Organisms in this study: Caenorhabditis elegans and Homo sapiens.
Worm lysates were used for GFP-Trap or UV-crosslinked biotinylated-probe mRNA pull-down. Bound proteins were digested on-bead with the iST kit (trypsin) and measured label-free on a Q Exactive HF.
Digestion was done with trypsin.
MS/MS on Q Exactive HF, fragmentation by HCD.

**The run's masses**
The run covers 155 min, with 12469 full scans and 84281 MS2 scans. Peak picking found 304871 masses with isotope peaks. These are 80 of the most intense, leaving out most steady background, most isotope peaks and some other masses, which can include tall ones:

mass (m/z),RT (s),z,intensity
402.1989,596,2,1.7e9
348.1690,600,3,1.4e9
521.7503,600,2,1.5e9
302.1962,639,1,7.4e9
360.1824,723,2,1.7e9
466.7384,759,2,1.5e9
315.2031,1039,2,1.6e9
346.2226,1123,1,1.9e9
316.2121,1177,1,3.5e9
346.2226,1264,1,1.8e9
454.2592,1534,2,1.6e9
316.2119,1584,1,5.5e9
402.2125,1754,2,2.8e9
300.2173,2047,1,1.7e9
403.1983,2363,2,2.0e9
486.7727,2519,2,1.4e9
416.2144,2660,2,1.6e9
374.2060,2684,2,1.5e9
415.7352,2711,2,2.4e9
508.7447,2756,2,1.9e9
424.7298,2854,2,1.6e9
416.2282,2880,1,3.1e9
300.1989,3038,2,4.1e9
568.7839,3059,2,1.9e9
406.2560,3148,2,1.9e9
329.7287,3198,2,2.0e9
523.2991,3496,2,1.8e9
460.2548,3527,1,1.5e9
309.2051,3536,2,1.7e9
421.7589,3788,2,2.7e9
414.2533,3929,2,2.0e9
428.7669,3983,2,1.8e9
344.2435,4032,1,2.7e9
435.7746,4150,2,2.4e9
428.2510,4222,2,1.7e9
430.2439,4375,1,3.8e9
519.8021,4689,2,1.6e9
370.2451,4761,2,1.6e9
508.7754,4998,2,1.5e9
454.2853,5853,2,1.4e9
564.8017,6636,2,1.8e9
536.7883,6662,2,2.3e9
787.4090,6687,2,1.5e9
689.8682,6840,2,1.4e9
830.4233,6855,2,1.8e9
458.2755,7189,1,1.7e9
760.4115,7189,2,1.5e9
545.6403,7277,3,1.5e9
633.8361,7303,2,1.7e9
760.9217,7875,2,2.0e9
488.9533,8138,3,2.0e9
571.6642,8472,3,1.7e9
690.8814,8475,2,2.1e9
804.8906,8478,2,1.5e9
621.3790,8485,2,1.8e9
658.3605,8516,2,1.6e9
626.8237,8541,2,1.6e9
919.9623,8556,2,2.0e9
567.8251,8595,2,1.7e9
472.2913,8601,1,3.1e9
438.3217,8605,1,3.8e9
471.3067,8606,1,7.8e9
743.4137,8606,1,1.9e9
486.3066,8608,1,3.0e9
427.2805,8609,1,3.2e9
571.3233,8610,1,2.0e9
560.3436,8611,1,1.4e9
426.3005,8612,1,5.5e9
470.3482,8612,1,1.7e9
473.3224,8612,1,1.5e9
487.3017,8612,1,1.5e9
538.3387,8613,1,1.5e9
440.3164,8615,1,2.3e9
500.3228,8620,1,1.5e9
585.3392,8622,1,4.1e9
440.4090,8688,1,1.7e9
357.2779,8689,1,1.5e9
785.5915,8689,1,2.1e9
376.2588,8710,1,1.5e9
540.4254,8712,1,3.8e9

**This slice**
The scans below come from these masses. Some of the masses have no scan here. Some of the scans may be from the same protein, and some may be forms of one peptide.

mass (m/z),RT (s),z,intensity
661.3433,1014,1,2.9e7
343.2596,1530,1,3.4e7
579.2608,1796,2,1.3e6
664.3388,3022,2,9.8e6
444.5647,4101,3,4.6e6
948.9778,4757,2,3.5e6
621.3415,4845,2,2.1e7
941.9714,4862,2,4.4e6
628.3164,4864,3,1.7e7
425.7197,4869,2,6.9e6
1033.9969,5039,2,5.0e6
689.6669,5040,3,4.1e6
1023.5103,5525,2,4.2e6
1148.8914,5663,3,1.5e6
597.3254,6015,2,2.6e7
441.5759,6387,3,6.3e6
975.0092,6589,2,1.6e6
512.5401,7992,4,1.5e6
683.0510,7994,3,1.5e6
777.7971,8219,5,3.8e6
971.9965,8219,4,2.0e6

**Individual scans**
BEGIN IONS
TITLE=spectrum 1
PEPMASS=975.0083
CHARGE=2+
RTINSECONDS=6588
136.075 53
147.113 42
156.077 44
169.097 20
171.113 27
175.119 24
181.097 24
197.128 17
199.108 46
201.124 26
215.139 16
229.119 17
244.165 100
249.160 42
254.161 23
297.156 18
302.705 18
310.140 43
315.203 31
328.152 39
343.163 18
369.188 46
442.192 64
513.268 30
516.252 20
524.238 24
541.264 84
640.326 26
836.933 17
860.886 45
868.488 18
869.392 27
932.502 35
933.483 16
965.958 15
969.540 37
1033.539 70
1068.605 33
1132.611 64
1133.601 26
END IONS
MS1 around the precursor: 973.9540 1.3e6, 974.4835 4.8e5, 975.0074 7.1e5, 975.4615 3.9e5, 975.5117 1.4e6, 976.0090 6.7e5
Shortlist:
1) LYPTENVVTGNSVM[Oxidation]IAPK | 0.90
Annotated peaks: Y immonium = 136.075; y1 = 147.113; y2 = 244.165; a2 = 249.160; internal PTE-H2O = 310.140; y3 = 315.203; internal PTE = 328.152; internal ENV = 343.163; internal PTEN = 442.192; internal PTENV = 541.264; y16^2 = 836.933; y9-CH4SO = 868.488; y9 = 932.502; y10-CH4SO = 969.540; y10 = 1033.539; y11-CH4SO = 1068.605; y11 = 1132.611

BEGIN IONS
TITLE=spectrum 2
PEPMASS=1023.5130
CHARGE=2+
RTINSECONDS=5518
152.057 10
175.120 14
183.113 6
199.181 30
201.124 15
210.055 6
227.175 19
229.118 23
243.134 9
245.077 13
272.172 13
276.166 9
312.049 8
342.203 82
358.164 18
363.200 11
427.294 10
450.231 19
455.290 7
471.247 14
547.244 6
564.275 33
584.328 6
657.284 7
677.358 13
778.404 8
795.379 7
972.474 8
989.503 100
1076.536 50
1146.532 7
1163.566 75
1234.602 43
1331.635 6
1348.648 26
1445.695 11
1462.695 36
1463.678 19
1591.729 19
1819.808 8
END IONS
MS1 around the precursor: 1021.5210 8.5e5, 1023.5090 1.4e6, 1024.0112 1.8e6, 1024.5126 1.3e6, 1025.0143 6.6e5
Shortlist:
1) LIDLENNASSPNTLNSSTR | 0.99
Annotated peaks: y1 = 175.120; a2 = 199.181; internal ID-CO = 201.124; b2 = 227.175; internal ID = 229.118; internal LE = 243.134; y2 = 276.166; b3 = 342.203; internal DLE = 358.164; y3 = 363.200; a4 = 427.294; y4 = 450.231; b4 = 455.290; internal IDLE = 471.247; y5-NH3 = 547.244; y5 = 564.275; b5 = 584.328; y6 = 677.358; y7 = 778.404; y9-NH3 = 972.474; y9 = 989.503; y10 = 1076.536; y11-NH3 = 1146.532; y11 = 1163.566; y12 = 1234.602; y13-NH3 = 1331.635; y13 = 1348.648; y14 = 1462.695; y15 = 1591.729

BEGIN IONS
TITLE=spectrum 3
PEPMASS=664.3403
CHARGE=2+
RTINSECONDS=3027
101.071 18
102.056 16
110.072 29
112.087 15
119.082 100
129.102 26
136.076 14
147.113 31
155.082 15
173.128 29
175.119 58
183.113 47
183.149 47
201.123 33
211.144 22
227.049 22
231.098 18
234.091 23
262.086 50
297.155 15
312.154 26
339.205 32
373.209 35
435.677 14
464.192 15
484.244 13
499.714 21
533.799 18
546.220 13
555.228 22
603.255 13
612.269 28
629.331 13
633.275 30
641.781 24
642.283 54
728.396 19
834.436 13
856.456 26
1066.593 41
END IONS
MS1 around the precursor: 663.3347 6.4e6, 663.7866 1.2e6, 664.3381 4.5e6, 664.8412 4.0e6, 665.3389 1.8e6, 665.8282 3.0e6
Shortlist:
1) TC[Carbamidomethyl]PIQVQQPEK | 0.99
Annotated peaks: Q immonium = 101.071; E immonium = 102.056; y1-H2O = 129.102; y1 = 147.113; a2 = 234.091; b2 = 262.086; internal PIQ = 339.205; y3 = 373.209; y4-NH3 = 484.244; y9^2 = 533.799; y5 = 629.331; y6 = 728.396; y7 = 856.456; y9 = 1066.593

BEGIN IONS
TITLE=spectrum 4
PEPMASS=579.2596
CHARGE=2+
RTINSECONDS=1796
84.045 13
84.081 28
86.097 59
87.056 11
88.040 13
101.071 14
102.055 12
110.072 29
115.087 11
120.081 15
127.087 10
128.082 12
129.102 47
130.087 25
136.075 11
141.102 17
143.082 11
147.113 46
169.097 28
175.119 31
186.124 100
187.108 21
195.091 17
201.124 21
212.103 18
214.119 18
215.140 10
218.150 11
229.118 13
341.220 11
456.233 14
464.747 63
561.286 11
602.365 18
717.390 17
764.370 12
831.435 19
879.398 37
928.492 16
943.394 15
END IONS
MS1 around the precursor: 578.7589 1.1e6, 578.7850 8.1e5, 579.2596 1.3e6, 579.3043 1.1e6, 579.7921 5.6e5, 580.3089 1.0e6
Shortlist: no reliable match

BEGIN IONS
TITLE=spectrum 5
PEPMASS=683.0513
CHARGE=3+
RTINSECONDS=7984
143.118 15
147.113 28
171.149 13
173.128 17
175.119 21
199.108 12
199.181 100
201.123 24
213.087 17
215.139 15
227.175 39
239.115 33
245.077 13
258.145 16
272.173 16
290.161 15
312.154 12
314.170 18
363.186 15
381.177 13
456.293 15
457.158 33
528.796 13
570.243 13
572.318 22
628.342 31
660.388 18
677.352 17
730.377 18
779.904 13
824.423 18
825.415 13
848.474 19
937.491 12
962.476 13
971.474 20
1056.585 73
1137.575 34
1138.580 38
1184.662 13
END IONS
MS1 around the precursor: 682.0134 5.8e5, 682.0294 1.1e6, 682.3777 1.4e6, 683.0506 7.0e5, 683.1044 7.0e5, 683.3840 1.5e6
Shortlist:
1) HTIPDVSIKPGLEGFALPR | 0.90
Annotated peaks: y1 = 175.119; b2 = 239.115; y2 = 272.173; internal PDV = 312.154; y4 = 456.293; y10^2 = 528.796; y6 = 660.388; y16^2 = 848.474; y10 = 1056.585

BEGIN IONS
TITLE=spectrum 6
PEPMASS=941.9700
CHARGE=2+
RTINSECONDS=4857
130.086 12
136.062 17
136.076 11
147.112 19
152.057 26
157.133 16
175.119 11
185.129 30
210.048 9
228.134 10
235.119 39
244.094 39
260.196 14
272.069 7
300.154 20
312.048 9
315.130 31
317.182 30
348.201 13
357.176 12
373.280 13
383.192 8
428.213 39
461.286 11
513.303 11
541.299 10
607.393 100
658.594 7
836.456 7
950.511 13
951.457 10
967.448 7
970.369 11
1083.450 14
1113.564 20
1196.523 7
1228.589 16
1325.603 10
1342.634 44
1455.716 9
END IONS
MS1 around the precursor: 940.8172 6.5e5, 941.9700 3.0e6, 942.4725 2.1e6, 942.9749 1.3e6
Shortlist:
1) IADQINDYNNDPHIIK | 0.99
Annotated peaks: y1-NH3 = 130.086; Y immonium = 136.076; y1 = 147.112; a2 = 157.133; b2 = 185.129; internal IN = 228.134; internal PH = 235.119; internal DQ = 244.094; y2 = 260.196; b3 = 300.154; internal ADQ = 315.130; internal PHI = 348.201; internal DQI = 357.176; y3 = 373.280; b4 = 428.213; internal PHII = 461.286; a5 = 513.303; b5 = 541.299; y5 = 607.393; y7 = 836.456; y8 = 950.511; y9 = 1113.564; y10 = 1228.589; y11-NH3 = 1325.603; y11 = 1342.634; y12 = 1455.716

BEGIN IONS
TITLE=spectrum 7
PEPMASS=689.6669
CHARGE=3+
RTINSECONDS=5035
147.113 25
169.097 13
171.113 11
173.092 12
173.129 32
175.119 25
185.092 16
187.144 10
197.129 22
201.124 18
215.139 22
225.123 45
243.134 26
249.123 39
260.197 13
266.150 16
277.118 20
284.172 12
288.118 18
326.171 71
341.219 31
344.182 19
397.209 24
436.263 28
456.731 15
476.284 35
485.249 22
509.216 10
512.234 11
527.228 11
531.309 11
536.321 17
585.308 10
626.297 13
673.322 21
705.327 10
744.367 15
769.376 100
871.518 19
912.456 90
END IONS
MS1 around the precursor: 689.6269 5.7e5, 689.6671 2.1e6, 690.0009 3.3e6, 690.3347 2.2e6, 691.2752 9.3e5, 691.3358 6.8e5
Shortlist:
1) [Acetyl]-SLTADPPAC[Carbamidomethyl]TVPAAGGSSTHK | 0.90
Annotated peaks: y1 = 147.113; internal PA = 169.097; internal TA = 173.092; internal TV-CO = 173.129; internal VP = 197.129; internal TV = 201.124; a2 = 215.139; b2-H2O = 225.123; b2 = 243.134; internal PPA = 266.150; y2 = 284.172; internal TAD = 288.118; b3-H2O = 326.171; b3 = 344.182; b4-H2O = 397.209; y10^2 = 456.731; b5-H2O = 512.234; internal PPAC[Carbamidomethyl]T = 527.228; internal PPAC[Carbamidomethyl]TV = 626.297; y7 = 673.322; y8 = 744.367; y16^2 = 769.376; y10 = 912.456

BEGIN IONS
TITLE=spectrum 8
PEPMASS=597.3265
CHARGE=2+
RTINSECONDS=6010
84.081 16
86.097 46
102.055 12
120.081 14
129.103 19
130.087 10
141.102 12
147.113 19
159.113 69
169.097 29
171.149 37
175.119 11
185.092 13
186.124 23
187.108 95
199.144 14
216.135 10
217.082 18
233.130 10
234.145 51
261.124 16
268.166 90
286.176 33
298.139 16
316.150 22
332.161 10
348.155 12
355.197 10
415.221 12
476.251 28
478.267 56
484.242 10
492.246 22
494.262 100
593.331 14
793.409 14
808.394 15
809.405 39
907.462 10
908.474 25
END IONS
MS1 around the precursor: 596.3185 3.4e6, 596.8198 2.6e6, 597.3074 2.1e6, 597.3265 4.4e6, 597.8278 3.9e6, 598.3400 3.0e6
Shortlist:
1) VSVVSEVP[Oxidation]FSK | 0.70
Annotated peaks: K-NH3 immonium = 84.081; E immonium = 102.055; F immonium = 120.081; y1-H2O = 129.103; y1-NH3 = 130.087; y1 = 147.113; a2 = 159.113; b2-H2O = 169.097; internal VV-CO = 171.149; b2 = 187.108; internal VV = 199.144; y2-H2O = 216.135; internal SE = 217.082; internal P[Oxidation]F-CO = 233.130; y2 = 234.145; internal P[Oxidation]F = 261.124; b3-H2O = 268.166; b3 = 286.176; internal VSE-H2O = 298.139; internal VSE = 316.150; internal P[Oxidation]FS = 348.155; internal VVSE = 415.221; y4-H2O = 476.251; y4 = 494.262; y5 = 593.331; y7 = 809.405; y8 = 908.474

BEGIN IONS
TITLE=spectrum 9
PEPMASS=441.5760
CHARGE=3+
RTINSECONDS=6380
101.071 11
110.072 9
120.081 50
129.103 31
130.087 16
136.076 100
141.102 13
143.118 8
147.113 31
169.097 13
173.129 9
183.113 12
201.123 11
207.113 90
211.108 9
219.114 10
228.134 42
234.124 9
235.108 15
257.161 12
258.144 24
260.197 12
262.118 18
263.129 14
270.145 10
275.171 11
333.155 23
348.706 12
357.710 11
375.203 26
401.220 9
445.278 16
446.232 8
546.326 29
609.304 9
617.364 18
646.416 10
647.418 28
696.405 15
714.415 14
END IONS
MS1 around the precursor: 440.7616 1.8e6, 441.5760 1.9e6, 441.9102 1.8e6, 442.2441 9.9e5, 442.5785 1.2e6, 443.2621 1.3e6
Shortlist:
1) LNFAYPATGLQK | 0.99
Annotated peaks: Q immonium = 101.071; F immonium = 120.081; y1-H2O = 129.103; y1-NH3 = 130.087; Y immonium = 136.076; internal PA-CO = 141.102; y1 = 147.113; internal PA = 169.097; internal AY-CO = 207.113; b2-NH3 = 211.108; internal FA = 219.114; b2 = 228.134; internal NF-CO = 234.124; internal AY = 235.108; y2-H2O = 257.161; y2-NH3 = 258.144; internal NF = 262.118; internal PAT = 270.145; y2 = 275.171; internal NFA = 333.155; y7-H2O^2 = 348.706; y7^2 = 357.710; b3 = 375.203; y4 = 445.278; y5 = 546.326; b5 = 609.304; y6 = 617.364; y7-H2O = 696.405; y7 = 714.415

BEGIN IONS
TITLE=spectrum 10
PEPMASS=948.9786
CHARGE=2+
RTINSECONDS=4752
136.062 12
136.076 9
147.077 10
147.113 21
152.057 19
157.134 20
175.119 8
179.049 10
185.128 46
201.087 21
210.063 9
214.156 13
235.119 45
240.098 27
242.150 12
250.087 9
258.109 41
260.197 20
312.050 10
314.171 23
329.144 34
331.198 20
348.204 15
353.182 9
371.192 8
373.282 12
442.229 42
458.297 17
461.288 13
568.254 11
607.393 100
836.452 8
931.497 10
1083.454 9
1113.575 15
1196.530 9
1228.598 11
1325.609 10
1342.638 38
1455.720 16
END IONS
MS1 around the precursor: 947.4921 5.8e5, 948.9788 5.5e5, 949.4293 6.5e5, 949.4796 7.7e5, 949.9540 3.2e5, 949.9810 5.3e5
Shortlist:
1) IAEQINDYNNDPHIIK | 0.99
Annotated peaks: Y immonium = 136.076; y1 = 147.113; a2 = 157.134; b2 = 185.128; internal AE = 201.087; internal QI-CO = 214.156; internal PH = 235.119; internal EQ-H2O = 240.098; internal QI = 242.150; internal EQ = 258.109; y2 = 260.197; b3 = 314.171; internal AEQ = 329.144; internal PHI = 348.204; internal EQI-H2O = 353.182; internal EQI = 371.192; y3 = 373.282; b4 = 442.229; internal PHII = 461.288; y5 = 607.393; y9 = 1113.575; y10 = 1228.598; y11-NH3 = 1325.609; y11 = 1342.638; y12 = 1455.720

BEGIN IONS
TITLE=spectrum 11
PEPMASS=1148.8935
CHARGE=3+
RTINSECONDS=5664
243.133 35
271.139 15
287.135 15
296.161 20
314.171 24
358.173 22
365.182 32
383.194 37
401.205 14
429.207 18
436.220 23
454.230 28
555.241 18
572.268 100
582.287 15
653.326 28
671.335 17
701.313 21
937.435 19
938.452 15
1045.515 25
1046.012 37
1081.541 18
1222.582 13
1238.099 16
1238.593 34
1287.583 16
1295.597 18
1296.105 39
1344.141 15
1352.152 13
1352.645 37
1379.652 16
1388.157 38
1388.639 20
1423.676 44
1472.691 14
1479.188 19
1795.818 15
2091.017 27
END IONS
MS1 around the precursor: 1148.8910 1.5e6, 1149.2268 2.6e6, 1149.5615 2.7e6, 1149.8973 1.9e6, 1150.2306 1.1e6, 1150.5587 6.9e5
Shortlist:
1) ELASAQAALDAENAPVVNAHHAQAQHVEPVDNQ | 0.90
Annotated peaks: b2 = 243.133; internal AQA = 271.139; internal SAQ = 287.135; b3-H2O = 296.161; b3 = 314.171; internal ASAQ = 358.173; b4-H2O = 383.194; b4 = 401.205; b5-H2O = 454.230; y5-NH3 = 555.241; y5 = 572.268; b6-H2O = 582.287; b7-H2O = 653.326; b7 = 671.335; y6 = 701.313; y8 = 937.435; y17-H2O^2 = 938.452; y19^2 = 1045.515; y19^2 isotope = 1046.012; y23^2 = 1238.099; y23^2 isotope = 1238.593; y24^2 = 1295.597; y24^2 isotope = 1296.105; y25^2 = 1352.152; y25^2 isotope = 1352.645; y13 = 1472.691

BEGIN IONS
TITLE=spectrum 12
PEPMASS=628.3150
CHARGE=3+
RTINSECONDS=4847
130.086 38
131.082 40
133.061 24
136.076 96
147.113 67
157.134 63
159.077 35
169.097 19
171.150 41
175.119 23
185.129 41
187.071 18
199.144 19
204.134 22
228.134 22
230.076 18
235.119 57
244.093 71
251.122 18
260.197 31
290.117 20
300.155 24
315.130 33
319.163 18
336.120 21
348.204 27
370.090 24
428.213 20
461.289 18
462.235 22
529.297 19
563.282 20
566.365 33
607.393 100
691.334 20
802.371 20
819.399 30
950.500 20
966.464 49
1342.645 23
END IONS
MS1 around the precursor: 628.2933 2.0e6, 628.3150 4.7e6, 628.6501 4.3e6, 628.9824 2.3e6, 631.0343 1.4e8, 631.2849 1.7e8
The same neutral mass as scan 6, at another charge and at about the same time. Shared peaks include that scan's b2, b3, b4, y1, y2, y5, y8 and y11.
Shortlist:
1) IADQINDYNNDPHIIK | 0.99
Annotated peaks: y1-NH3 = 130.086; Y immonium = 136.076; y1 = 147.113; a2 = 157.134; b2 = 185.129; y2 = 260.197; b3 = 300.155; internal ADQ = 315.130; internal PHI = 348.204; b4 = 428.213; internal PHII = 461.289; y5 = 607.393; y8 = 950.500; y11 = 1342.645

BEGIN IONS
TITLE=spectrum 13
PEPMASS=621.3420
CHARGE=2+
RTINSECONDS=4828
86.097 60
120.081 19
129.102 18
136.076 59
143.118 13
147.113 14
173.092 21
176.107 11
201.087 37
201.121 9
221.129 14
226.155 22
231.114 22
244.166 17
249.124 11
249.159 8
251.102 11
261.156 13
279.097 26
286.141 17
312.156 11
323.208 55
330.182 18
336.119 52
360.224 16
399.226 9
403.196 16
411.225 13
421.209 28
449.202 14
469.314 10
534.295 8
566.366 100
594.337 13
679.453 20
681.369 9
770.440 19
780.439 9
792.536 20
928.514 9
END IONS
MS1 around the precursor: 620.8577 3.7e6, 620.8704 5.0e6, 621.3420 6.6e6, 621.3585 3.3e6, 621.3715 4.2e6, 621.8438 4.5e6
Shortlist:
1) AEISAPDVVVNK | 0.99
Annotated peaks: L/I immonium = 86.097; y1-H2O = 129.102; y1 = 147.113; a2 = 173.092; b2 = 201.087; y2 = 261.156; internal PDV = 312.156; y3 = 360.224; internal PDVV = 411.225; y7 = 770.440; y9 = 928.514
Probably mixed in: YDGIILPPKPK, charge 2, m/z 620.87; its peaks: y2 = 244.166; b2 = 279.097; b3 = 336.119; b4 = 449.202; y4 = 469.314; y5 = 566.366; y6 = 679.453; y7 = 792.536

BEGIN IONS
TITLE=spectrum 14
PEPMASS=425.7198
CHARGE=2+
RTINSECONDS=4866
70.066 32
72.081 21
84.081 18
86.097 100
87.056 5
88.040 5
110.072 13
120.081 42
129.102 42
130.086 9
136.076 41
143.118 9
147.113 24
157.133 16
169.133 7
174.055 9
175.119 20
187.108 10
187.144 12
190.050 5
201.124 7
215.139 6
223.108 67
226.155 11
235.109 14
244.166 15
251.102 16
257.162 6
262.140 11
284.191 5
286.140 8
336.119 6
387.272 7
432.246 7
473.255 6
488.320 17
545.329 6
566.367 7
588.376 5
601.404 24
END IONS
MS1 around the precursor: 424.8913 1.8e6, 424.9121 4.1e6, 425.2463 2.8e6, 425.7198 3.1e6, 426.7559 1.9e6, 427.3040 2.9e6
Shortlist: none found

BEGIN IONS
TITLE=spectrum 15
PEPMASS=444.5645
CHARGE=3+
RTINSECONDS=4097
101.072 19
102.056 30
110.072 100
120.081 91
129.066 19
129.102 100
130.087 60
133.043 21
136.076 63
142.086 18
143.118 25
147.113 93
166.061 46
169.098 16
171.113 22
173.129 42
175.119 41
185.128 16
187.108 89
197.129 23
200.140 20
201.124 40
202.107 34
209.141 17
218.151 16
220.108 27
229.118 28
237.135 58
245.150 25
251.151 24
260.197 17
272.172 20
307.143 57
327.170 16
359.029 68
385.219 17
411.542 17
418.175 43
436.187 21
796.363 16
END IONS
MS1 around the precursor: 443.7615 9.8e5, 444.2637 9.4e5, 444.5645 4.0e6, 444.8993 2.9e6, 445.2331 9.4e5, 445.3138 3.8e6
Shortlist:
1) VHLK[Carboxymethyl]FNVEC[Carbamidomethyl]K | 0.75
Annotated peaks: E immonium = 102.056; H immonium = 110.072; F immonium = 120.081; y1-H2O = 129.102; y1-NH3 = 130.087; C(cam) immonium = 133.043; y1 = 147.113; a2 = 209.141; b2 = 237.135; y2 = 307.143; y9^3 = 411.542; y3-H2O = 418.175; y3 = 436.187; y6 = 796.363

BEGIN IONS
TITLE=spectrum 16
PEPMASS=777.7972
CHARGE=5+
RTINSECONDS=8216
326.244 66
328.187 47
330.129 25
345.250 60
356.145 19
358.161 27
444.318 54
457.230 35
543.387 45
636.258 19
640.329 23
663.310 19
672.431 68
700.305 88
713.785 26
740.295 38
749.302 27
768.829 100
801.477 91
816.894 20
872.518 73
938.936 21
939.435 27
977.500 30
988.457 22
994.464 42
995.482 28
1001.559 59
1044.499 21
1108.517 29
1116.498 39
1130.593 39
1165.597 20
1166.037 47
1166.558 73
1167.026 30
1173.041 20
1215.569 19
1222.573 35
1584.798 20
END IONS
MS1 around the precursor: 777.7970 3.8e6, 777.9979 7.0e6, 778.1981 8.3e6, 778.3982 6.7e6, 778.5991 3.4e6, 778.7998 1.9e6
Shortlist:
1) IVIVDEPEVVHEAAPEEVHHAPEEVEEAEEVVVVK | 0.90
Annotated peaks: b3 = 326.244; internal IVD = 328.187; internal EEA = 330.129; y3 = 345.250; internal EPE = 356.145; internal EEV = 358.161; y4 = 444.318; internal IVDE = 457.230; y5 = 543.387; y6 = 672.431; y7 = 801.477; y8 = 872.518; y9 = 1001.559; y10 = 1130.593; y14 = 1584.798

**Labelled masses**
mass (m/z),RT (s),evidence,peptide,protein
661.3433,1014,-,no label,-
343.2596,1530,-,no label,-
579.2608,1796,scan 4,no label,-
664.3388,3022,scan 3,TC[Carbamidomethyl]PIQVQQPEK,pges-2
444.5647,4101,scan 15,VHLK[Carboxymethyl]FNVEC[Carbamidomethyl]K (uncertain),"rpl-22, if the peptide is right"
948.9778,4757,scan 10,IAEQINDYNNDPHIIK,a variant or close relative of Secreted protein (Q9XUJ5)
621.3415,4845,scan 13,AEISAPDVVVNK,Secreted protein (Q9XUJ5)
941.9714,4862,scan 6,IADQINDYNNDPHIIK,Secreted protein (Q9XUJ5)
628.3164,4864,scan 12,IADQINDYNNDPHIIK,Secreted protein (Q9XUJ5)
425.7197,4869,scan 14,no label,-
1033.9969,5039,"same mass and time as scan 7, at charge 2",[Acetyl]-SLTADPPAC[Carbamidomethyl]TVPAAGGSSTHK,ssp-10 (or a close relative)
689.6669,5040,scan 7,[Acetyl]-SLTADPPAC[Carbamidomethyl]TVPAAGGSSTHK,ssp-10 (or a close relative)
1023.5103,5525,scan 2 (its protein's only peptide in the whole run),LIDLENNASSPNTLNSSTR,puf-11 (rests on one peptide)
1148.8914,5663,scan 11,ELASAQAALDAENAPVVNAHHAQAQHVEPVDNQ,Secreted protein (O61880)
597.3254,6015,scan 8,VSVVSEVP[Oxidation]FSK (uncertain),"rpl-22, if the peptide is right"
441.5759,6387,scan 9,LNFAYPATGLQK,rps-6
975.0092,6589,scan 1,LYPTENVVTGNSVM[Oxidation]IAPK,Uncharacterized protein (O61747)
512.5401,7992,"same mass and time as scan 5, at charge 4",HTIPDVSIKPGLEGFALPR,mcm-5
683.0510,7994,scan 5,HTIPDVSIKPGLEGFALPR,mcm-5
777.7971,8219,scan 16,IVIVDEPEVVHEAAPEEVHHAPEEVEEAEEVVVVK,Secreted protein (O61880)
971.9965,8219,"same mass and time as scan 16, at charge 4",IVIVDEPEVVHEAAPEEVHHAPEEVEEAEEVVVVK,Secreted protein (O61880)

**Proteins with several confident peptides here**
- Scans 6, 10, 12 and 13: 3 peptides of Secreted protein (CELE_W09D6.4, Q9XUJ5) or of its close relatives.
- Scans 11 and 16: 2 peptides of Secreted protein (CELE_F59B1.2, O61880). These scans cover residues 48-82 and 129-161 of its 161 residues.